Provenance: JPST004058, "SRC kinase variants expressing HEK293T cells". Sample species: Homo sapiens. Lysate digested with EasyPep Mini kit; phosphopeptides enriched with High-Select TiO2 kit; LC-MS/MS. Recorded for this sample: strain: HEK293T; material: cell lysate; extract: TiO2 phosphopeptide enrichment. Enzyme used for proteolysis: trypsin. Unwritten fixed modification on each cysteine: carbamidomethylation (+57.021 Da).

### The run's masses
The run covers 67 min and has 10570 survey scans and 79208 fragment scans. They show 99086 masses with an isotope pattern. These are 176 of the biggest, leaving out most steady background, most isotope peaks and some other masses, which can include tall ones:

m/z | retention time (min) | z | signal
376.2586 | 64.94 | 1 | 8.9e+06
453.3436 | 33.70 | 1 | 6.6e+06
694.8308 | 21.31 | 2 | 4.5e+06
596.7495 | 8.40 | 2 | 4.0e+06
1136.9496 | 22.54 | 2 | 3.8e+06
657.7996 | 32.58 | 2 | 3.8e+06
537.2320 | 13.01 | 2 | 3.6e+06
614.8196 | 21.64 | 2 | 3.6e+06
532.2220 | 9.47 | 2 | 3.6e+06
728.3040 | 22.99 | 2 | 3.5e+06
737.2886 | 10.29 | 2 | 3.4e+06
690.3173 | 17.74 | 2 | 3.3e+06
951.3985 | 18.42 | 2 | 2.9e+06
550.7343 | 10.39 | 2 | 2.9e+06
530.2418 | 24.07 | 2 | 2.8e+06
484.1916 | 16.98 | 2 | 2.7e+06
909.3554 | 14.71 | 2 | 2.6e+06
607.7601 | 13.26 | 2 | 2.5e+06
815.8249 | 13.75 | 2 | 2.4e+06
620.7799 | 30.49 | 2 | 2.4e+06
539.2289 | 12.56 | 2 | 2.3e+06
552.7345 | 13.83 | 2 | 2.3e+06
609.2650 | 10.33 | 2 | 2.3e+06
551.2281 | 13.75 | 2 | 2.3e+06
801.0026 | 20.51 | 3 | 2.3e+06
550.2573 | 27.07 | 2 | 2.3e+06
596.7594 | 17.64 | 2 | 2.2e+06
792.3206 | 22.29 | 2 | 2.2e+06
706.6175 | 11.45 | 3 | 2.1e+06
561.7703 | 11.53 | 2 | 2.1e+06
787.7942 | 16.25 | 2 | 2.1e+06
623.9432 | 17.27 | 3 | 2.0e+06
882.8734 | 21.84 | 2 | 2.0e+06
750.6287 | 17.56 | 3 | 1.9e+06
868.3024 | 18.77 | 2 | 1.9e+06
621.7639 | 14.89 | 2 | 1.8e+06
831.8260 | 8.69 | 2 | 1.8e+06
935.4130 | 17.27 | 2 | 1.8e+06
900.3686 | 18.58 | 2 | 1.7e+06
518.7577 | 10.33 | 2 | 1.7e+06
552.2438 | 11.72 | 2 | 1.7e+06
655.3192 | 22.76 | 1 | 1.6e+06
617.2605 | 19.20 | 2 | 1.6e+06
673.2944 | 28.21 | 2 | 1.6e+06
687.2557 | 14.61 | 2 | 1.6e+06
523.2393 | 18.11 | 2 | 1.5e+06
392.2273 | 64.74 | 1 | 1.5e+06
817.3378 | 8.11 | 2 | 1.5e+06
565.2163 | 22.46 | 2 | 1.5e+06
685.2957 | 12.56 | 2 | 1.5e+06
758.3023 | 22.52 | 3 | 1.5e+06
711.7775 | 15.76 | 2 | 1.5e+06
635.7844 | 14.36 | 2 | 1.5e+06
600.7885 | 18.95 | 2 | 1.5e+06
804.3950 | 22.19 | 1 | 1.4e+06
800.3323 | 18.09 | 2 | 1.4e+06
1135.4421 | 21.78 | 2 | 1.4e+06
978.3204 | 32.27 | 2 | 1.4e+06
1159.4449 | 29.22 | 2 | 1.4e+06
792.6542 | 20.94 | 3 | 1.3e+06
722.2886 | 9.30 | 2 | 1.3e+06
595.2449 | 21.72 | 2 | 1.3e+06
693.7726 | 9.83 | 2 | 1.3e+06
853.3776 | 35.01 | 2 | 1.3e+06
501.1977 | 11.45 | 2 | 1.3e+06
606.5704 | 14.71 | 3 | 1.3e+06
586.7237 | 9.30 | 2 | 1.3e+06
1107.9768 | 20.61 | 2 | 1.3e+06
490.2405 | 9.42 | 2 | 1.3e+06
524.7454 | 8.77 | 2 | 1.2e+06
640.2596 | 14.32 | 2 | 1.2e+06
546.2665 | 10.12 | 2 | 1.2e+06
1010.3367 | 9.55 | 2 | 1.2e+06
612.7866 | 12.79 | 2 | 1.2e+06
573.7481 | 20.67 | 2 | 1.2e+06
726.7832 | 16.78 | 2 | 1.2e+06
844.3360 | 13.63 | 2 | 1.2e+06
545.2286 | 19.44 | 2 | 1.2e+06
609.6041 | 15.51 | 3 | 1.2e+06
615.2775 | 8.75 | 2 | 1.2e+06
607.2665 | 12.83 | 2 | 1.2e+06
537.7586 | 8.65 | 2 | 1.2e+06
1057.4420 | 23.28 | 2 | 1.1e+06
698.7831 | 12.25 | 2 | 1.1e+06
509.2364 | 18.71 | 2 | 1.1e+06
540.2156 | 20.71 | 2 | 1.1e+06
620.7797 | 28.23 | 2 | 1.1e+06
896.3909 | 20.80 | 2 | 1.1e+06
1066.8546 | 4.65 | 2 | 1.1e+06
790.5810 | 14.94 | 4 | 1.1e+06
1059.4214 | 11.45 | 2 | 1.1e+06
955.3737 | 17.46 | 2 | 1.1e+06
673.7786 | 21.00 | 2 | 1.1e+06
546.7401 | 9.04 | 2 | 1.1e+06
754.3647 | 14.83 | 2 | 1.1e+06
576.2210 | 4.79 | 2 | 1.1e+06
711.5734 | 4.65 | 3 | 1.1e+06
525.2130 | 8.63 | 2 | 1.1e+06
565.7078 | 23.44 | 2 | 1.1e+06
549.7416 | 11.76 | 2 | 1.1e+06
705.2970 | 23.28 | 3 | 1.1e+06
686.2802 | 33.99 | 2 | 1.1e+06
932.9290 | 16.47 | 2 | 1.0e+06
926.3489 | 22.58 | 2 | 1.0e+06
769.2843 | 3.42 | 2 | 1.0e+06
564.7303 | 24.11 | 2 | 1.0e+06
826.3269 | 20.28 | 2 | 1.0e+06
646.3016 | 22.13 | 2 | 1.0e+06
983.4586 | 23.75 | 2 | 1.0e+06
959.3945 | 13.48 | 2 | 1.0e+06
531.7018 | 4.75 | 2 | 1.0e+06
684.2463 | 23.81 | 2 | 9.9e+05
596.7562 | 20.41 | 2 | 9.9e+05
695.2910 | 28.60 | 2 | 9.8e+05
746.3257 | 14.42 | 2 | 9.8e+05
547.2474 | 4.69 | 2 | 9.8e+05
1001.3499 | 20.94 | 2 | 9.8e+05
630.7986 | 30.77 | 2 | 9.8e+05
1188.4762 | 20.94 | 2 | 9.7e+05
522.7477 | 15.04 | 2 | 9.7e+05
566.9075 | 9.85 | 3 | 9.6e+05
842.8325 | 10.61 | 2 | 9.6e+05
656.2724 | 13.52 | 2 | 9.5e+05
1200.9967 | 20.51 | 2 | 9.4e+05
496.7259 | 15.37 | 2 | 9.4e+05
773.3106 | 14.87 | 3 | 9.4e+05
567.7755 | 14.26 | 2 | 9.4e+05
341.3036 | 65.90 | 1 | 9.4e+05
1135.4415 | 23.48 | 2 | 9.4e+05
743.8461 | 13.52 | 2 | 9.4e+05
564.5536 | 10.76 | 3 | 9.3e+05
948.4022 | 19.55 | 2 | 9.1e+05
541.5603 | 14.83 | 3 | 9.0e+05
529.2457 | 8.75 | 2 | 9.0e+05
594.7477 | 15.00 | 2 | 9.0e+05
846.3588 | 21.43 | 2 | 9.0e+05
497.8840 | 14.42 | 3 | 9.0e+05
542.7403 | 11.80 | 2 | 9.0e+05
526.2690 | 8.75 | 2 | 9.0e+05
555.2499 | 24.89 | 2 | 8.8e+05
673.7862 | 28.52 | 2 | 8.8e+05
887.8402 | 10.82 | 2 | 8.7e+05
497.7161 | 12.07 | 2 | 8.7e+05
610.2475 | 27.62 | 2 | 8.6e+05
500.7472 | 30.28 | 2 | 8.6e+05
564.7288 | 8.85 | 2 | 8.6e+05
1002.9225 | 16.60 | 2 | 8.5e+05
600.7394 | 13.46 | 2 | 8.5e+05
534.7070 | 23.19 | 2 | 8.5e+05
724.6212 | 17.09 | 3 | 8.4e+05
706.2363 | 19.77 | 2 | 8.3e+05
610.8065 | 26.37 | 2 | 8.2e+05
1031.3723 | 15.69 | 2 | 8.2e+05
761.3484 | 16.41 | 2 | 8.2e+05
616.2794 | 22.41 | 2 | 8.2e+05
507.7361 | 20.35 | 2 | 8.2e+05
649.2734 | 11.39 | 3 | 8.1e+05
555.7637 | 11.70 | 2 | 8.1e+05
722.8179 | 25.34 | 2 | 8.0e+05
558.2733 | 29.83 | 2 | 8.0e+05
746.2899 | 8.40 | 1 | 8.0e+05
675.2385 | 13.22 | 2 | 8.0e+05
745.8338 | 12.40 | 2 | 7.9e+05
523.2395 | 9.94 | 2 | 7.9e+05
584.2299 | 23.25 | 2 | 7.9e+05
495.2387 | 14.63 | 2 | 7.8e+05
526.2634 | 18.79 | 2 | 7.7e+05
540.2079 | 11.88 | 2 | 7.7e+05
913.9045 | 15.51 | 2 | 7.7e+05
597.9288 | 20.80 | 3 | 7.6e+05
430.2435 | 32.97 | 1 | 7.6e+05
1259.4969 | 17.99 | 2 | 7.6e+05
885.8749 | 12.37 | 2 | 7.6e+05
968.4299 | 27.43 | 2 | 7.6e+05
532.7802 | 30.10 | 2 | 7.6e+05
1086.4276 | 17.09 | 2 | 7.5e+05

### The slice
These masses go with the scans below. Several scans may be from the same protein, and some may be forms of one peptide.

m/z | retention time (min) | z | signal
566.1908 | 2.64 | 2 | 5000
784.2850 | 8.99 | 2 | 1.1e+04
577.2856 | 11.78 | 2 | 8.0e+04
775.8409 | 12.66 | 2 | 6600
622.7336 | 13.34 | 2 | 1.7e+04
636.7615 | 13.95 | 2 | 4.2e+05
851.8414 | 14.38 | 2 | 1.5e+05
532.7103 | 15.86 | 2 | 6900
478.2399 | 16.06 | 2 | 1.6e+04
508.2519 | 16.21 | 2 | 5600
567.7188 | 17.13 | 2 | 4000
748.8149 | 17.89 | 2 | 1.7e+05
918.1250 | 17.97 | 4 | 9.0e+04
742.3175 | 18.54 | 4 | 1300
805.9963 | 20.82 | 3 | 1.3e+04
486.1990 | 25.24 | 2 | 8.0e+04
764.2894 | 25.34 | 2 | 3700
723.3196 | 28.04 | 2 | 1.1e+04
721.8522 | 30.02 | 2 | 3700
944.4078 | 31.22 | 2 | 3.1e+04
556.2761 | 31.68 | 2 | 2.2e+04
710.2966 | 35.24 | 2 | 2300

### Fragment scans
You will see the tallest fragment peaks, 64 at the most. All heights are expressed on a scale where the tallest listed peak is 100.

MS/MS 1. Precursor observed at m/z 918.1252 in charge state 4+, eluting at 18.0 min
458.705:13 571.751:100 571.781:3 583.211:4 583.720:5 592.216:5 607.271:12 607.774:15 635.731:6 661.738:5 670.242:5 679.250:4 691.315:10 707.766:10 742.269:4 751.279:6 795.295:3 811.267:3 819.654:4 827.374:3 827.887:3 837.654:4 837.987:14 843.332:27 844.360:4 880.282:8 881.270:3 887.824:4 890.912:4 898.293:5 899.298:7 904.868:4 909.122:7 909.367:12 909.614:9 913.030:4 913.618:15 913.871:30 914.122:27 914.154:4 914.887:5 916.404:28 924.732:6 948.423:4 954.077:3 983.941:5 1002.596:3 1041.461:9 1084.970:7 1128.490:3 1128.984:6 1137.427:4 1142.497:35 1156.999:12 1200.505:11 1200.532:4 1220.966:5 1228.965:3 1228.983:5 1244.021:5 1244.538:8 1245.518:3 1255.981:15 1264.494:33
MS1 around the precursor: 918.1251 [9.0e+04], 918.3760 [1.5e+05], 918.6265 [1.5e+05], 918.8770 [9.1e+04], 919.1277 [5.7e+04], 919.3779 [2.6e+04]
Candidates:
- QRS(+79.97)DDESPSTSSGSSDADQRDPAAPEPEEQEER (prob. 0.65)
- QRSDDES(+79.97)PSTSSGSSDADQRDPAAPEPEEQEER (prob. 0.25)
The peaks do not settle the modification site.
Protein: Ubiquitin-conjugating enzyme E2 E3 (UBE2E3, Q969T4)
Interpreted peaks, assuming the first: 916.40: y7 | 458.71: y7++ | 1142.50: y9 +PE | 571.75: y9++ | 607.27: y10++ +A | 691.32: y12++ +PA | 890.91: y15++ +QRD | 948.42: y16++ +D | 983.94: y17++ +A | 1041.46: y18++ +D | 1084.97: y19++ +S | 1128.49: y20++ +S | 1157.00: y21++ +G | 1200.51: y22++ +S | 1244.02: y23++ +S | 924.73: y26+++ +PST | 811.27: b6 | 898.29: b7 +S | 592.22: b10++ +PST | 635.73: b11++ +S | 679.25: b12++ +S | 707.77: b13++ +G | 751.28: b14++ +S | 887.82: b17++ +SDA | 1228.98: b23++ | 819.65: b23+++ | 1264.49: b24++ +A | 843.33: b24+++ | 880.28: b7-H2O | 881.27: b7-NH3 | 583.21: b10-H2O++ | 670.24: b12-H2O++ | 742.27: b14-H2O++ | 1255.98: b24-NH3++ | 913.62: precursor-H2O++++ | 913.87: precursor-NH3++++ | 607.77: y10++ 13C | 914.12: precursor-NH3++++ 13C | 1128.98: y20++ 13C

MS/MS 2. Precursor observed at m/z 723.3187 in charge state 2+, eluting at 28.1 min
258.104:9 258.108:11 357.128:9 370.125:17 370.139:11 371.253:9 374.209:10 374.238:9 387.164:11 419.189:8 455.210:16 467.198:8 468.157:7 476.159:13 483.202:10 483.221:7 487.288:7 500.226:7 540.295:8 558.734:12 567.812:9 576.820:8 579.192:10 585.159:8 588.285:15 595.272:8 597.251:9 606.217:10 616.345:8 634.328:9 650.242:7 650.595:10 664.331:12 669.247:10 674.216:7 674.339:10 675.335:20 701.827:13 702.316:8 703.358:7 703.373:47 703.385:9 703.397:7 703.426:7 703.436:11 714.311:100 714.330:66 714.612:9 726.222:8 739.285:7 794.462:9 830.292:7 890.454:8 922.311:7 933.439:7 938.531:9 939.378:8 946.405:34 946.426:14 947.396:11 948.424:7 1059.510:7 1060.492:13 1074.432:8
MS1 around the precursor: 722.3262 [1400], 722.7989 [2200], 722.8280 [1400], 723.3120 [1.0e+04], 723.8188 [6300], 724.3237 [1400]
Candidates:
- QEELY(+79.97)SELQAR (prob. 0.99)
Protein: Plectin (PLEC, Q15149)
Interpreted peaks: 374.21: y3 +QAR | 616.35: y5 +EL | 703.37: y6 +S | 946.41: y7 +Y(+79.97) | 258.11: b2 +QE | 500.23: b4 +EL | 830.29: b6 +Y(+79.97)S | 370.13: b3-NH3 | 483.20: b4-NH3 | 674.34: precursor-H3PO4++ | 714.31: precursor-H2O++

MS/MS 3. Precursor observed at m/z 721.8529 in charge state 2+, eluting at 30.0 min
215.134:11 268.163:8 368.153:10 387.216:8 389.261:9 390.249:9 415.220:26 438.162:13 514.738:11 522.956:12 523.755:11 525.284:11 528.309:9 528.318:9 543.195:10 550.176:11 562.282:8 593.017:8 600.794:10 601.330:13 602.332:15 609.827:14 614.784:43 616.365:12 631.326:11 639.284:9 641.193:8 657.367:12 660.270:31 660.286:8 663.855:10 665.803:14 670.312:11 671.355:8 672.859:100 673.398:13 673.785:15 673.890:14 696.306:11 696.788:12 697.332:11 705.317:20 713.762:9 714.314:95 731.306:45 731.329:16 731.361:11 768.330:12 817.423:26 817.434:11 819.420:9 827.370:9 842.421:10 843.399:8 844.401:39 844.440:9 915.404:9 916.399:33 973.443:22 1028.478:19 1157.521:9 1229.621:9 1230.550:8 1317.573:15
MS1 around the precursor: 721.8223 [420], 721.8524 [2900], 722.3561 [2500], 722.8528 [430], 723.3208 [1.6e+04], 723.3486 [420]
Candidates:
- ITAEIFS(+79.97)PNDKK (prob. 0.99)
Protein: Oxysterol-binding protein-related protein 9 (OSBPL9, Q96SU4)
Interpreted peaks: 601.33: y5 | 768.33: y6 +S(+79.97) | 915.40: y7 +F | 1028.48: y8 +I | 514.74: y8++ | 1157.52: y9 +E | 614.78: y10++ +A | 415.22: b4 | 528.31: b5 +I | 817.42: y7-H3PO4 | 268.16: b3-H2O | 657.37: b6-H2O | 672.86: precursor-H3PO4++

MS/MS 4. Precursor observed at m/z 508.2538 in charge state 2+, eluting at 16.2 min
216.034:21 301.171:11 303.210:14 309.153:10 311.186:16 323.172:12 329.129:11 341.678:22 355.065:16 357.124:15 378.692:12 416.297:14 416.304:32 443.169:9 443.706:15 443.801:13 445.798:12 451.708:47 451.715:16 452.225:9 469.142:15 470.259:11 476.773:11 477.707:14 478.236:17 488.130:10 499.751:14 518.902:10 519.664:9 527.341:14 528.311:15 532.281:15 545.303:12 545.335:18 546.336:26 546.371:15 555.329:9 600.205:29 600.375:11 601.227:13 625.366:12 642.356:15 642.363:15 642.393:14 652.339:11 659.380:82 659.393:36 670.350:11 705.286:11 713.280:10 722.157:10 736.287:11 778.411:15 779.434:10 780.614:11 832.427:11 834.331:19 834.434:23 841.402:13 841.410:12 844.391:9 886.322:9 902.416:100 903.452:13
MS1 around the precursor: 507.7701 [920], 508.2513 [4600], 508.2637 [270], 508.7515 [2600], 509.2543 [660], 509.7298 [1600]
Candidates:
- LY(+79.97)NELKR (prob. 0.99)
Protein: Polyribonucleotide 5'-hydroxyl-kinase Clp1 (CLP1, Q92989)
Interpreted peaks: 303.21: y2 +KR | 416.30: y3 +L | 545.34: y4 +E | 659.38: y5 +N | 902.42: y6 +Y(+79.97) | 451.71: y6++ | 357.12: b2 +LY(+79.97) | 600.21: b4 +NE | 713.28: b5 +L | 841.40: b6 +K | 528.31: y4-NH3 | 642.36: y5-NH3 | 329.13: a2 | 443.17: a3

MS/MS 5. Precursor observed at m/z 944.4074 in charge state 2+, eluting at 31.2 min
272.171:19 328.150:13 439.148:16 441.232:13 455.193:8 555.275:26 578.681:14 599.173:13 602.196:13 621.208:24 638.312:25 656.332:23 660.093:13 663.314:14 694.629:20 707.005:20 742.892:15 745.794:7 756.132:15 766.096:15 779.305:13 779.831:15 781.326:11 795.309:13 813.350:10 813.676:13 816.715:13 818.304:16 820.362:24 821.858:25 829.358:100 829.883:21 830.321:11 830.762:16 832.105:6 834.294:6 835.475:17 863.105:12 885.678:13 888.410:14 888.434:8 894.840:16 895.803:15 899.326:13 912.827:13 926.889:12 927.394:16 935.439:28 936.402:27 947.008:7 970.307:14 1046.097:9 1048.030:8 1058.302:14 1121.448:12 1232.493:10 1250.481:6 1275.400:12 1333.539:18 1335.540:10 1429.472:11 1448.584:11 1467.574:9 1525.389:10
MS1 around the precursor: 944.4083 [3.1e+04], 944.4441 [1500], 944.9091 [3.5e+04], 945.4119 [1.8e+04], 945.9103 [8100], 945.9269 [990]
Candidates:
- TEPINTTY(+79.97)SYTDFQK (prob. 0.90)
Protein: DDB1- and CUL4-associated factor 16 (DCAF16, Q9NXF7)
Interpreted peaks: 638.31: y5 | 888.41: y7 +SY | 1232.49: y9 +TY(+79.97) | 1333.54: y10 +T | 829.36: y13++ +PIN | 328.15: b3 +TEP | 441.23: b4 +I | 555.28: b5 +N | 656.33: b6 +T | 1250.48: b10 | 820.36: y13-H2O++ | 1448.58: b12-H2O

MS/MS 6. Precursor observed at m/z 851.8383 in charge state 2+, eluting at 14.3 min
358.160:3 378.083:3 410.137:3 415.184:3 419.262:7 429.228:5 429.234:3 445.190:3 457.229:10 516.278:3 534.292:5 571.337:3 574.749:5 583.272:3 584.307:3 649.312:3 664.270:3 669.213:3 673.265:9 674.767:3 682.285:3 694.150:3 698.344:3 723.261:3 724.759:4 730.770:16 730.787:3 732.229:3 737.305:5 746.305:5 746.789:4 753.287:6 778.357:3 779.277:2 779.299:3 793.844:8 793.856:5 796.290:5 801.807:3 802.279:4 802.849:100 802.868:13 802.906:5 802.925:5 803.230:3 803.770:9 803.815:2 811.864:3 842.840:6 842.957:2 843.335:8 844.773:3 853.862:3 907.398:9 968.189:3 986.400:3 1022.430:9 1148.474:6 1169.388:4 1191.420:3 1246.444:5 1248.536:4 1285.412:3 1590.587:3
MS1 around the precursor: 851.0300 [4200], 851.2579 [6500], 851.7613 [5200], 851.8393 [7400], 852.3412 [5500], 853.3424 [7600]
Candidates:
- T(+79.97)VEEAADLS(+79.97)LGYM(+15.99)K (prob. 0.70)
- T(+79.97)VEEAADLSLGY(+79.97)M(+15.99)K (prob. 0.20)
The peaks do not settle the modification site.
Protein: Isoaspartyl peptidase/L-asparaginase (ASRGL1, Q7L266)
Interpreted peaks, assuming the first: 907.40: y7 | 1022.43: y8 +D | 410.14: b3 +T(+79.97)VE | 796.29: b7 | 1246.44: b11 | 445.19: y7-H2O++ | 583.27: b6-H3PO4 | 1148.47: b11-H3PO4 | 802.85: precursor-H3PO4++ | 842.84: precursor-H2O++ | 843.34: precursor-NH3++ | 358.16: int(VEE)

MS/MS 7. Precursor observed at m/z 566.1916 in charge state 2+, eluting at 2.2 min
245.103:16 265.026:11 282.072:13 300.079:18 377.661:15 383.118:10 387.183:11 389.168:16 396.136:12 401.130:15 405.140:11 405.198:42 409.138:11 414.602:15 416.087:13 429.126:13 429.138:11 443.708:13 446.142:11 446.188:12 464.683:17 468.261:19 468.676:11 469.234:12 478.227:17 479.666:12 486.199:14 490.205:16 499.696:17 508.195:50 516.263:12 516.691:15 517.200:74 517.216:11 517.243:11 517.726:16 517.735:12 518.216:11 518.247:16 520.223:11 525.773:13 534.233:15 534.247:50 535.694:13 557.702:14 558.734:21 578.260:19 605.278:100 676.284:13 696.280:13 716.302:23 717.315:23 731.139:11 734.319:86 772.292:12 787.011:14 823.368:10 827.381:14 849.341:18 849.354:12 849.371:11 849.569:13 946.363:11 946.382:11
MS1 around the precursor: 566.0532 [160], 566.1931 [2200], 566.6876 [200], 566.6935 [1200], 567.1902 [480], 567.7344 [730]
Candidates:
- S(+79.97)DDEAEEEK (prob. 0.99)
Protein: Heat shock protein HSP 90-beta (HSP90AB1, P08238) (or a close relative)
Interpreted peaks: 405.20: y3 +EEK | 605.28: y5 +AE | 734.32: y6 +E | 849.34: y7 +D | 387.18: y3-H2O | 517.22: y4-NH3 | 946.36: y8-H2O | 300.08: b3-H3PO4 | 429.13: b4-H3PO4 | 517.20: precursor-H3PO4++

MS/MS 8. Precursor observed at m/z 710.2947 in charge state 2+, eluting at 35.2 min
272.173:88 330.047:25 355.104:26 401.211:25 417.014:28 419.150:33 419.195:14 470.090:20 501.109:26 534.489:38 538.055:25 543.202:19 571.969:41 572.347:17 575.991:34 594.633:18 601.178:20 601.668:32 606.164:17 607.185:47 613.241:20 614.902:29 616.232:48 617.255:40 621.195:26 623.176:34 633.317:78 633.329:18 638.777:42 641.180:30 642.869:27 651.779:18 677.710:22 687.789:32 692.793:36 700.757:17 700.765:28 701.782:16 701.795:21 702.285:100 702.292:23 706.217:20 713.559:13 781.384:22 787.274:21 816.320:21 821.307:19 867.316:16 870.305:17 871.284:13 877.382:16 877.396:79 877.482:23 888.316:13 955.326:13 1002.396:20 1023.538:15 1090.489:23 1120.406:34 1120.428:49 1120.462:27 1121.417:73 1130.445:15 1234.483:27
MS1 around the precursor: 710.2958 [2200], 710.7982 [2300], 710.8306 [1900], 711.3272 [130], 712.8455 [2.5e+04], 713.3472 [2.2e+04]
Candidates:
- WLY(+79.97)DETLEDR (prob. 0.99)
Protein: Dimethyladenosine transferase 2, mitochondrial (TFB2M, Q9H5Q4)
Interpreted peaks: 419.20: y3 +EDR | 633.32: y5 +TL | 877.40: y7 +DE | 1120.43: y8 +Y(+79.97) | 617.26: y9++ +L | 543.20: b3 +WLY(+79.97) | 787.27: b5 +DE | 888.32: b6 +T | 1130.45: b8 +LE | 870.31: b6-H2O | 272.17: a2 | 701.78: precursor-NH3++

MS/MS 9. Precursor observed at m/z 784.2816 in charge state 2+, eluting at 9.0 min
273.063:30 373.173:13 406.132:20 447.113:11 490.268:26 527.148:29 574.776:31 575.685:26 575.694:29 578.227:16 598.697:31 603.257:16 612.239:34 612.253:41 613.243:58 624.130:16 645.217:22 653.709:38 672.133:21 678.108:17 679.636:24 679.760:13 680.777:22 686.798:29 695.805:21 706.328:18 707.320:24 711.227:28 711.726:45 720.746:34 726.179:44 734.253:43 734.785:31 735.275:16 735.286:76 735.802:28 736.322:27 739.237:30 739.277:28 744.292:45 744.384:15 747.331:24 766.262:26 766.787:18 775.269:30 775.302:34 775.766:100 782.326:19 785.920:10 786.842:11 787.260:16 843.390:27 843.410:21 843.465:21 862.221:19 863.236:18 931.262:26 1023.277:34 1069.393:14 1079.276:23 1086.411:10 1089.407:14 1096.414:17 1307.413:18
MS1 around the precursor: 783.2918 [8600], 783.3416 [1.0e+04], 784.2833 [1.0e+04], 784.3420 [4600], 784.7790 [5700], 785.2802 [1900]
Candidates:
- TY(+79.97)HY(+79.97)HCGVQDK (prob. 0.55)
- T(+79.97)YHY(+79.97)HCGVQDK (prob. 0.45)
The peaks do not settle the modification site.
Protein: PHD finger protein 6 (PHF6, Q8IWS0)
Interpreted peaks, assuming the first: 706.33: y6 | 843.39: y7 +H | 1086.41: y8 +Y(+79.97) | 612.24: y9++ +H | 862.22: b5 | 1079.28: b7 +CG | 653.71: b9++ +VQ | 711.23: b10++ +D | 373.17: y3-NH3 | 1069.39: y8-NH3 | 735.29: precursor-H3PO4++ | 775.27: precursor-H2O++ | 775.77: precursor-NH3++ | 624.13: int(Y(+79.97)HY(+79.97)) | 711.73: b10++ 13C

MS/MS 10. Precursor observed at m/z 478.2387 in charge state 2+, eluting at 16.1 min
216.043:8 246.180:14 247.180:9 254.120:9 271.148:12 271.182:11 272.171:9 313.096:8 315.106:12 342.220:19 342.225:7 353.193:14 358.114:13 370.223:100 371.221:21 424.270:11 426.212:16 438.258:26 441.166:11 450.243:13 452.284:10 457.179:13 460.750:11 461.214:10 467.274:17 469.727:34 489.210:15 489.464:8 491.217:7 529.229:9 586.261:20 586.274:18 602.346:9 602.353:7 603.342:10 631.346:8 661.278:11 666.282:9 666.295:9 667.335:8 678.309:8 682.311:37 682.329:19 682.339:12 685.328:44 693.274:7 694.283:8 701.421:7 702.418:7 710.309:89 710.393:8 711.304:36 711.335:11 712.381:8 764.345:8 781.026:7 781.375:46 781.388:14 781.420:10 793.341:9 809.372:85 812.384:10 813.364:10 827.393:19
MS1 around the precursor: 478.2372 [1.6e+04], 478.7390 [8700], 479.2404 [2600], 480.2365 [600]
Candidates:
- NRVPY(+79.97)VK (prob. 0.90)
Protein: Kinesin-1 heavy chain (KIF5B, P33176) (or a close relative)
Interpreted peaks: 246.18: y2 +VK | 489.21: y3 +Y(+79.97) | 586.26: y4 +P | 685.33: y5 +V | 271.15: b2 +NR | 370.22: b3 +V | 467.27: b4 +P | 710.31: b5 +Y(+79.97) | 809.37: b6 +V | 254.12: b2-NH3 | 353.19: b3-NH3 | 450.24: b4-NH3 | 693.27: b5-NH3 | 342.23: a3 | 682.31: a5 | 781.38: a6 | 469.73: precursor-NH3++ | 216.04: Y(ph) immonium

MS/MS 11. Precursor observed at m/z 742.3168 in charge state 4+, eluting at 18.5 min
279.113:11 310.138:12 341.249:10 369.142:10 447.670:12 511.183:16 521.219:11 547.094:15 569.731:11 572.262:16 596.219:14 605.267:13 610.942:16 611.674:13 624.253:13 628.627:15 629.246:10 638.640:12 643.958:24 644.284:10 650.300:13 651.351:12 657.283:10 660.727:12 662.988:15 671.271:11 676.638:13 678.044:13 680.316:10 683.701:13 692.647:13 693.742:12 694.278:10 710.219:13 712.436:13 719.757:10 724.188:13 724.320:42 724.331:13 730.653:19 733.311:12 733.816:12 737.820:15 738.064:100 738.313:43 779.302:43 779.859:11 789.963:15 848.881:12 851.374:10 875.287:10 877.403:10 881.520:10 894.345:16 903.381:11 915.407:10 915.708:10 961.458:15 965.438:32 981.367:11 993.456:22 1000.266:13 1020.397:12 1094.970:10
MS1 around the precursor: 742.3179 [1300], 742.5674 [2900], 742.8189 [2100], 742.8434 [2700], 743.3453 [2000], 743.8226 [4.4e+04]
Candidates:
- EEEDKDDEEKPKIEDVGSDEEDDSGK (prob. 0.90)
Protein: Heat shock protein HSP 90-beta (HSP90AB1, P08238)
Interpreted peaks: 521.22: y5 | 779.30: y7 +EE | 894.35: y8 +D | 447.67: y8++ | 981.37: y9 +S | 903.38: y24+++ | 624.25: b10++ | 572.26: b14+++ | 915.41: b15++ +D | 993.46: b17++ +VG | 511.18: y10-NH3++ | 851.37: y16-H2O++ | 848.88: b14-H2O++ | 737.82: precursor-H2O++++ | 738.06: precursor-NH3++++ | 738.31: precursor-NH3++++ 13C

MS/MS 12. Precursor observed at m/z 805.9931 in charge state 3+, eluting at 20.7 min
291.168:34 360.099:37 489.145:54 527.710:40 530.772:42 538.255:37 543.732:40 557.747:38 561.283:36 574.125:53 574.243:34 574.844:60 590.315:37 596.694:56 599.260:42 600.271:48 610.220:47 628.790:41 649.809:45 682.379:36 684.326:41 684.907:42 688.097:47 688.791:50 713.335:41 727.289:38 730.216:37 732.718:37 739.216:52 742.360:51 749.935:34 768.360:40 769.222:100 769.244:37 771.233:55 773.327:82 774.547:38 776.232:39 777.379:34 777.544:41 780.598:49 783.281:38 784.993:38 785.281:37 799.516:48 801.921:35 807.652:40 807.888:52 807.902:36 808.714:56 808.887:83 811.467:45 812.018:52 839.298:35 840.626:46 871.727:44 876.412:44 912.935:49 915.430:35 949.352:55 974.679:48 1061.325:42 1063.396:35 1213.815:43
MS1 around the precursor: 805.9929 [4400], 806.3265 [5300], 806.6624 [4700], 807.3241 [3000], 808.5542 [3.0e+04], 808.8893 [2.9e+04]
Candidates:
- DDEEKPKIEDVGS(+79.97)DEEDDSGK (prob. 0.85)
Protein: Heat shock protein HSP 90-beta (HSP90AB1, P08238) (or a close relative)
Interpreted peaks: 291.17: y3 +SGK | 1061.33: y9 | 360.10: b3 +DDE | 489.15: b4 +E | 600.27: b10++ | 649.81: b11++ +V | 1063.40: b18++ | 915.43: y17-H3PO4++ | 773.33: precursor-H3PO4+++

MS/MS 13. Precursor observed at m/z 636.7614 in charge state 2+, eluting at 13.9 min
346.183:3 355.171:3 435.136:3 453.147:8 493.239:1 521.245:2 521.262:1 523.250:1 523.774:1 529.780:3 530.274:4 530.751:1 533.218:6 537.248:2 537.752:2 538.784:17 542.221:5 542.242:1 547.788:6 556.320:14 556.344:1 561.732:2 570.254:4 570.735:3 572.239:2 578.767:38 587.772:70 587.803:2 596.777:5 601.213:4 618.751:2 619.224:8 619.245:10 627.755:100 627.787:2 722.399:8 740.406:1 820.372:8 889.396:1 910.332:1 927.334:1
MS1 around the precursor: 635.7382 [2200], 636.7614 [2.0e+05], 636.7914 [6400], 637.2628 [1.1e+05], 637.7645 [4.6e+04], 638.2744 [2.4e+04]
Candidates:
- DS(+79.97)APVS(+79.97)APRGR (prob. 0.60)
Protein: EZH inhibitory protein (EZHIP, Q86X51), if the peptide is right
Interpreted peaks: 556.32: y5 | 570.74: y10-NH3++ | 619.22: b6-H3PO4 | 587.77: precursor-H3PO4++ | 627.76: precursor-H2O++

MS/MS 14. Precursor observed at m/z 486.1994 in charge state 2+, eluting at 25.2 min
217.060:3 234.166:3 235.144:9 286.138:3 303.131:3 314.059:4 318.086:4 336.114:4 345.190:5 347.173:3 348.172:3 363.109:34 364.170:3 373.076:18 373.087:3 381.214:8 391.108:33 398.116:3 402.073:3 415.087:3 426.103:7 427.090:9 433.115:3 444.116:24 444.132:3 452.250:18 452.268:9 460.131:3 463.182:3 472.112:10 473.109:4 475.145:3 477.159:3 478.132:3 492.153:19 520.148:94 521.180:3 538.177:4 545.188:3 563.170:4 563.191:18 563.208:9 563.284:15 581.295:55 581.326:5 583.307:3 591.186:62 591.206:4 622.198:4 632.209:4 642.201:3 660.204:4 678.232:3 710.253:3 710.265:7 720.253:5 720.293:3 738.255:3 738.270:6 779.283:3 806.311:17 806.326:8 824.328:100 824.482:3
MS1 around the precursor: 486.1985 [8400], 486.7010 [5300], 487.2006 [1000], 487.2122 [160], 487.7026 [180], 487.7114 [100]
Candidates:
- FY(+79.97)EAFSK (prob. 0.99)
Protein: Heat shock protein HSP 90-beta (HSP90AB1, P08238)
Interpreted peaks: 381.21: y3 +FSK | 452.25: y4 +A | 581.30: y5 +E | 824.33: y6 +Y(+79.97) | 391.11: b2 +FY(+79.97) | 520.15: b3 +E | 591.19: b4 +A | 738.26: b5 +F | 563.28: y5-H2O | 806.31: y6-H2O | 720.25: b5-H2O | 363.11: a2 | 492.15: a3 | 563.19: a4 | 710.27: a5 | 444.12: int(Y(+79.97)EA)

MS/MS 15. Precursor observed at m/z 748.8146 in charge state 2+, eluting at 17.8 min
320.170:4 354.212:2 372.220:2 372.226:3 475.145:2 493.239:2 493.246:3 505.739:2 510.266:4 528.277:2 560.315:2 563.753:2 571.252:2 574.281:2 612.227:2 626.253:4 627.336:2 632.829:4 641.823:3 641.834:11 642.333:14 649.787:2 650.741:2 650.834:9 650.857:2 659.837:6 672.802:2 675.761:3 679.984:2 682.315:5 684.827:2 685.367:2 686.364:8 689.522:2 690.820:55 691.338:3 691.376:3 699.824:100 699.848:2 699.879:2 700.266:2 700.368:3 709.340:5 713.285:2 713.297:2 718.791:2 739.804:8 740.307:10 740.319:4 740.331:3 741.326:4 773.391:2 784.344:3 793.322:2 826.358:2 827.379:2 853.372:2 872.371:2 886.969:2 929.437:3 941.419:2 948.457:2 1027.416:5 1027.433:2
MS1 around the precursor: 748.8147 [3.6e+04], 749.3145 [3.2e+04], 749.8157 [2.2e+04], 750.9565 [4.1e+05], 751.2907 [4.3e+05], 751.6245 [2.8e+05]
Candidates:
- RYPS(+79.97)SISSS(+79.97)PQK (prob. 0.55)
- RYPSS(+79.97)ISSS(+79.97)PQK (prob. 0.25)
- RYPS(+79.97)SISS(+79.97)SPQK (prob. 0.10)
- RYPSS(+79.97)ISS(+79.97)SPQK (prob. 0.05)
The peaks do not settle the modification site.
Protein: Ubiquitin-associated protein 2-like (UBAP2L, Q14157)
Interpreted peaks, assuming the first: 372.23: y3 +PQK | 626.25: y5 +SS(+79.97) | 713.29: y6 +S | 826.36: y7 +I | 320.17: b2 +RY | 784.34: b6 | 675.76: b11++ | 354.21: y3-H2O | 528.28: y5-H3PO4 | 686.36: b6-H3PO4 | 773.39: b7-H3PO4 | 853.37: b7-H2O | 1027.42: b9-H3PO4 | 699.82: precursor-H3PO4++ | 739.80: precursor-H2O++ | 740.31: precursor-NH3++

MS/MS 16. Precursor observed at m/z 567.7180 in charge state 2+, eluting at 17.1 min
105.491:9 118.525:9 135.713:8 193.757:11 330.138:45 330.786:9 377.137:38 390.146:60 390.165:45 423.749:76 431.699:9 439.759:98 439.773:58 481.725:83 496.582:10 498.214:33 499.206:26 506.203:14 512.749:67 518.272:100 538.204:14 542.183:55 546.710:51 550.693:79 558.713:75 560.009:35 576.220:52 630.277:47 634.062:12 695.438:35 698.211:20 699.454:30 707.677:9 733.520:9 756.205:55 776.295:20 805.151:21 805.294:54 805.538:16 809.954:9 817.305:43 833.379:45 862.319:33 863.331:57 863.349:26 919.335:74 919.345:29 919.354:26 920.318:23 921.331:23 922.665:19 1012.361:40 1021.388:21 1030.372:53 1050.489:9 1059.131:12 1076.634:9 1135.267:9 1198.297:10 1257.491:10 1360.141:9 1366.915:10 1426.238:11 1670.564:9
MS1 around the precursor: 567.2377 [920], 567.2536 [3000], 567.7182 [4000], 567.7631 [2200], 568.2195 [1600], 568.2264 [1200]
Candidates:
- NTGGWNDY(+79.97)K (prob. 0.99)
Protein: Trinucleotide repeat-containing gene 6B protein (TNRC6B, Q9UPQ9)
Interpreted peaks: 390.15: y2 +Y(+79.97)K | 805.29: y5 +WND | 862.32: y6 +G | 919.34: y7 +G | 330.14: b4 | 498.21: b5-H2O | 558.71: precursor-H2O++

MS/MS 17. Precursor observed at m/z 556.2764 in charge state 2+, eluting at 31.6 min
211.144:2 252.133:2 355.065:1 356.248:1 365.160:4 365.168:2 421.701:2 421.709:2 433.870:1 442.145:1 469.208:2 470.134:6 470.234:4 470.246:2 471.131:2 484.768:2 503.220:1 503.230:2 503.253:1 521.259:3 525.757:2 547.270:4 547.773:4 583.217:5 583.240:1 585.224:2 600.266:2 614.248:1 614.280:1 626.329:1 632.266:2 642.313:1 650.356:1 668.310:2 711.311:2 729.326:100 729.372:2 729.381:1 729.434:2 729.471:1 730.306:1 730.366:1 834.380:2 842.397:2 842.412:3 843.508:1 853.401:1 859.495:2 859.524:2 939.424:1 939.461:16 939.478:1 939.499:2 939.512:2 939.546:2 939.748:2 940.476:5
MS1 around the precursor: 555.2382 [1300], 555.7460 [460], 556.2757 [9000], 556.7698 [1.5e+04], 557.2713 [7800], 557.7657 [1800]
Candidates:
- ATPIPEY(+79.97)LK (prob. 0.99)
Protein: DDB1- and CUL4-associated factor 16 (DCAF16, Q9NXF7)
Interpreted peaks: 503.23: y3 +Y(+79.97)LK | 632.27: y4 +E | 729.33: y5 +P | 365.17: y5++ | 842.41: y6 +I | 421.71: y6++ | 939.46: y7 +P | 470.23: y7++ | 711.31: y5-H2O | 252.13: b3-H2O | 547.27: precursor-H2O++ | 211.14: int(PI) | 470.13: int(PEY(+79.97)) | 583.22: int(IPEY(+79.97)) | 547.77: precursor-H2O++ 13C

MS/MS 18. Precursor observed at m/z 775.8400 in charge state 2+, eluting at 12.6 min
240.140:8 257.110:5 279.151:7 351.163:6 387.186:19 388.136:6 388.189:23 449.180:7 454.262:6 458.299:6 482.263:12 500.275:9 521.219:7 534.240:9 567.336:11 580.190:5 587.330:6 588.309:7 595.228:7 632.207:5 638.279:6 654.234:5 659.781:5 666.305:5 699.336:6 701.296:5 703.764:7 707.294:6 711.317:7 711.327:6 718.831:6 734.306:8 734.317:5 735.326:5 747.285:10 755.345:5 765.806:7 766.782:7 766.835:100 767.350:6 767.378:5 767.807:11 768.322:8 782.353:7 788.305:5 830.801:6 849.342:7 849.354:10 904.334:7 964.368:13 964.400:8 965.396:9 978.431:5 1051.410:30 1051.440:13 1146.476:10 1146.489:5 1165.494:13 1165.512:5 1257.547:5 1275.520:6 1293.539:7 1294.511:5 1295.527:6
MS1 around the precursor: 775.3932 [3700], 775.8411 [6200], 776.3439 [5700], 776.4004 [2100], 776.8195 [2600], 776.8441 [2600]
Candidates:
- EKEISDDEAEEEK (prob. 0.99)
Protein: Heat shock protein HSP 90-beta (HSP90AB1, P08238)
Interpreted peaks: 534.24: y4 | 734.32: y6 +EA | 849.34: y7 +D | 964.37: y8 +D | 1051.41: y9 +S | 1293.54: y11 +EI | 711.32: y12++ +K | 387.19: b3 +EKE | 500.28: b4 +I | 1146.48: b10 | 1275.52: b11 +E | 482.26: b4-H2O | 766.84: precursor-H2O++ | 388.14: int(EEE)

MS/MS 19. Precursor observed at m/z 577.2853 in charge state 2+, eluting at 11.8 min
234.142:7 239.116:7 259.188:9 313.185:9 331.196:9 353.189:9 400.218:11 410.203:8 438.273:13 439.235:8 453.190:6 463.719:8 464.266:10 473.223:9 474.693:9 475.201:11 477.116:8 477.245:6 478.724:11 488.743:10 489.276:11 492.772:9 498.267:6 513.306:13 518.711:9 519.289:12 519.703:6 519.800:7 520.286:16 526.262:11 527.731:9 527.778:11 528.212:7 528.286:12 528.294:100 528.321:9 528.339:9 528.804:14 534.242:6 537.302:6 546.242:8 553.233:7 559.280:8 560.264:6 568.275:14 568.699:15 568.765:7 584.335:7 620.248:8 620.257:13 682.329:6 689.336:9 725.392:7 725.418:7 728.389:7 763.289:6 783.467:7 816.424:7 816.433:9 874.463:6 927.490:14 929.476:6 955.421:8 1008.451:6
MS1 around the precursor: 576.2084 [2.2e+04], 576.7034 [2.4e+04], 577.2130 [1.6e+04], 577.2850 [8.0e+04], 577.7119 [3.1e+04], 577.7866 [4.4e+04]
Candidates:
- KAGGSAALS(+79.97)PSK (prob. 0.95)
Protein: Histone H1.10 (H1-10, Q92522)
Interpreted peaks: 234.14: y2 +SK | 331.20: y3 +P | 682.33: y6 +ALS(+79.97) | 313.19: y3-H2O | 400.22: y4-H3PO4 | 513.31: y5-H3PO4 | 584.34: y6-H3PO4 | 927.49: y11-H3PO4 | 1008.45: y11-NH3 | 526.26: b7-NH3 | 725.39: b9-H3PO4 | 528.29: precursor-H3PO4++ | 568.28: precursor-H2O++ | 568.77: precursor-NH3++

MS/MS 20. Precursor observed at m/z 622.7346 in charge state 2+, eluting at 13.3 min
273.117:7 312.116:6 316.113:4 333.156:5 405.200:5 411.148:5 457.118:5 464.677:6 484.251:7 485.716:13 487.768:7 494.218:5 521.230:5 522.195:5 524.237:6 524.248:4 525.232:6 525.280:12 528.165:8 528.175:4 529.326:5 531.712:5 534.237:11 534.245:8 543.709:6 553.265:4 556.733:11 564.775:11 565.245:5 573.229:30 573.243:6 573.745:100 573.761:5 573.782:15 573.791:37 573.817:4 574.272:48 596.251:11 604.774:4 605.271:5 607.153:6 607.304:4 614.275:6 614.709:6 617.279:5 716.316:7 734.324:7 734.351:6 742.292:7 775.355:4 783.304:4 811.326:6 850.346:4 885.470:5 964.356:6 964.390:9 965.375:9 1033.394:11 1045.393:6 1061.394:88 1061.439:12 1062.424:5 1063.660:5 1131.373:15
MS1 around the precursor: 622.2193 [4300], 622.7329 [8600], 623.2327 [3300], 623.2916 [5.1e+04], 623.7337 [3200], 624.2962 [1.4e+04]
Compared with scan 7, the neutral mass is about 113.09 Da heavier. Recurring here: scan 7's y3, y5 and y6.
Candidates:
- IS(+79.97)DDEAEEEK (prob. 0.85)
Protein: Heat shock protein HSP 90-beta (HSP90AB1, P08238) (or a close relative)
Interpreted peaks: 405.20: y3 +EEK | 534.24: y4 +E | 605.27: y5 +A | 734.32: y6 +E | 964.39: y8 +DD | 1131.37: y9 +S(+79.97) | 716.32: y6-H2O | 1033.39: y9-H3PO4 | 742.29: b7-H3PO4 | 573.75: precursor-H3PO4++ | 316.11: int(DEA)

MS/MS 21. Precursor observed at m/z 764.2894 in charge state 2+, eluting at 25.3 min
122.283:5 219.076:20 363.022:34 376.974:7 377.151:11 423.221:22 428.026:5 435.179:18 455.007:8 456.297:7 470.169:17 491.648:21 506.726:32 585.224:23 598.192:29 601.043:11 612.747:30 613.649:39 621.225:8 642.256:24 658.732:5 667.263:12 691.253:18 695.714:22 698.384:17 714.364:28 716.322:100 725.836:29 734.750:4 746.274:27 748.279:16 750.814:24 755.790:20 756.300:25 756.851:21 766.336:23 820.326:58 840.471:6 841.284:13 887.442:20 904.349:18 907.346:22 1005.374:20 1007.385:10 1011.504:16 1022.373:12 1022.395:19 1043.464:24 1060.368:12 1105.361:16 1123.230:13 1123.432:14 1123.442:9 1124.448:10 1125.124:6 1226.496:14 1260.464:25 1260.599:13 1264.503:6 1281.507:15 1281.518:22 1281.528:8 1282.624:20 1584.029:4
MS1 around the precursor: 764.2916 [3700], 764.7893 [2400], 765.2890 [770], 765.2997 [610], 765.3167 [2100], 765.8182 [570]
Candidates:
- DMGTTDSGPY(+79.97)FEK (prob. 0.98)
Protein: Trinucleotide repeat-containing gene 6B protein (TNRC6B, Q9UPQ9)
Interpreted peaks: 423.22: y3 +FEK | 820.33: y6 +GPY(+79.97) | 907.35: y7 +S | 1022.40: y8 +D | 1123.43: y9 +T | 612.75: y10++ +T | 1281.51: y11 +G | 621.23: b6 | 1105.36: b10 | 746.27: y5-NH3 | 1005.37: y8-NH3 | 219.08: a2 | 755.79: precursor-NH3++

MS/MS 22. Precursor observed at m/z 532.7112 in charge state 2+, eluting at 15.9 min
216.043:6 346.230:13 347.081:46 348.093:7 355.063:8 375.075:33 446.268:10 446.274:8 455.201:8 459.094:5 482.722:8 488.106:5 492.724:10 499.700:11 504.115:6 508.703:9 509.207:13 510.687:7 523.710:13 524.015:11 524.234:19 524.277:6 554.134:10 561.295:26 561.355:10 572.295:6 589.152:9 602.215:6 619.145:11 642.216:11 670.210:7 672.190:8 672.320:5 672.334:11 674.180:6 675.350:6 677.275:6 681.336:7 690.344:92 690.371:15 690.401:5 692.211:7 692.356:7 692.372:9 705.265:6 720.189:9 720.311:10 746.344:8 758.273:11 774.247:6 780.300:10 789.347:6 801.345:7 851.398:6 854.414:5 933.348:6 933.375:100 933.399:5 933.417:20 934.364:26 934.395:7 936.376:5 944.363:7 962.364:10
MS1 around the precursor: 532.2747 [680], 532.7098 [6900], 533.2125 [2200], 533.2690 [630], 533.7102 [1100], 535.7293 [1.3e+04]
Candidates:
- MY(+79.97)EDTVAR (prob. 0.99)
Protein: Zinc finger and BTB domain-containing protein 1 (ZBTB1, Q9Y2K1)
Interpreted peaks: 446.27: y4 | 561.30: y5 +D | 690.34: y6 +E | 933.38: y7 +Y(+79.97) | 375.08: b2 +MY(+79.97) | 504.12: b3 +E | 619.15: b4 +D | 720.19: b5 +T | 672.33: y6-H2O | 347.08: a2 | 523.71: precursor-H2O++ | 488.11: int(Y(+79.97)ED) | 589.15: int(Y(+79.97)EDT) | 216.04: Y(ph) immonium

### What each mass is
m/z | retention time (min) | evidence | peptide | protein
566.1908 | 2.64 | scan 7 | S(+79.97)DDEAEEEK | HSP90AB1 (or a close relative)
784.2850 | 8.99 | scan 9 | TY(+79.97)HY(+79.97)HCGVQDK (site uncertain) | PHF6
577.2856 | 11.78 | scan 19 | KAGGSAALS(+79.97)PSK | H1-10
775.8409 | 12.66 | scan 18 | EKEISDDEAEEEK | HSP90AB1
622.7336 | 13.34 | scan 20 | IS(+79.97)DDEAEEEK | HSP90AB1 (or a close relative)
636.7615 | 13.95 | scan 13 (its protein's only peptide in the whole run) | DS(+79.97)APVS(+79.97)APRGR (uncertain) | EZHIP, if the peptide is right (rests on one peptide)
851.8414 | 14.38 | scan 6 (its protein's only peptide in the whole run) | T(+79.97)VEEAADLS(+79.97)LGYM(+15.99)K (site uncertain) | ASRGL1 (rests on one peptide)
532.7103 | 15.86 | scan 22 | MY(+79.97)EDTVAR | ZBTB1
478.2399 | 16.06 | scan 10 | NRVPY(+79.97)VK | KIF5B (or a close relative)
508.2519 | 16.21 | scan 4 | LY(+79.97)NELKR | CLP1
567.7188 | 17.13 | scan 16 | NTGGWNDY(+79.97)K | TNRC6B
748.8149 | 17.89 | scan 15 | RYPS(+79.97)SISSS(+79.97)PQK (site uncertain) | UBAP2L
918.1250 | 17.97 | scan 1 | QRS(+79.97)DDESPSTSSGSSDADQRDPAAPEPEEQEER (site uncertain) | UBE2E3
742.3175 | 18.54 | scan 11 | EEEDKDDEEKPKIEDVGSDEEDDSGK | HSP90AB1
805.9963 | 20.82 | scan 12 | DDEEKPKIEDVGS(+79.97)DEEDDSGK | HSP90AB1 (or a close relative)
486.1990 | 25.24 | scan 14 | FY(+79.97)EAFSK | HSP90AB1
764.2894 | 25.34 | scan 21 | DMGTTDSGPY(+79.97)FEK | TNRC6B
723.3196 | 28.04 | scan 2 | QEELY(+79.97)SELQAR | PLEC
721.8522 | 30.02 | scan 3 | ITAEIFS(+79.97)PNDKK | OSBPL9
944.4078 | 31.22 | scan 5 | TEPINTTY(+79.97)SYTDFQK | DCAF16
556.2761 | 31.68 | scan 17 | ATPIPEY(+79.97)LK | DCAF16
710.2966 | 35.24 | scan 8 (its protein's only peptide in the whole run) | WLY(+79.97)DETLEDR | TFB2M (rests on one peptide)

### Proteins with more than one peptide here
- Scans 5 and 17: 2 peptides of DDB1- and CUL4-associated factor 16 (DCAF16, Q9NXF7). These scans cover residues 159-167 and 192-206 of its 216 residues.
- Scans 7, 11, 12, 14, 18 and 20: 6 peptides of Heat shock protein HSP 90-beta (HSP90AB1, P08238). These scans cover residues 222-234, 238-263 and 429-435 of its 724 residues. 3 of the peptides could also come from a close relative.
- Scans 16 and 21: 2 peptides of Trinucleotide repeat-containing gene 6B protein (TNRC6B, Q9UPQ9). These scans cover residues 694-702 and 1125-1137 of its 1833 residues.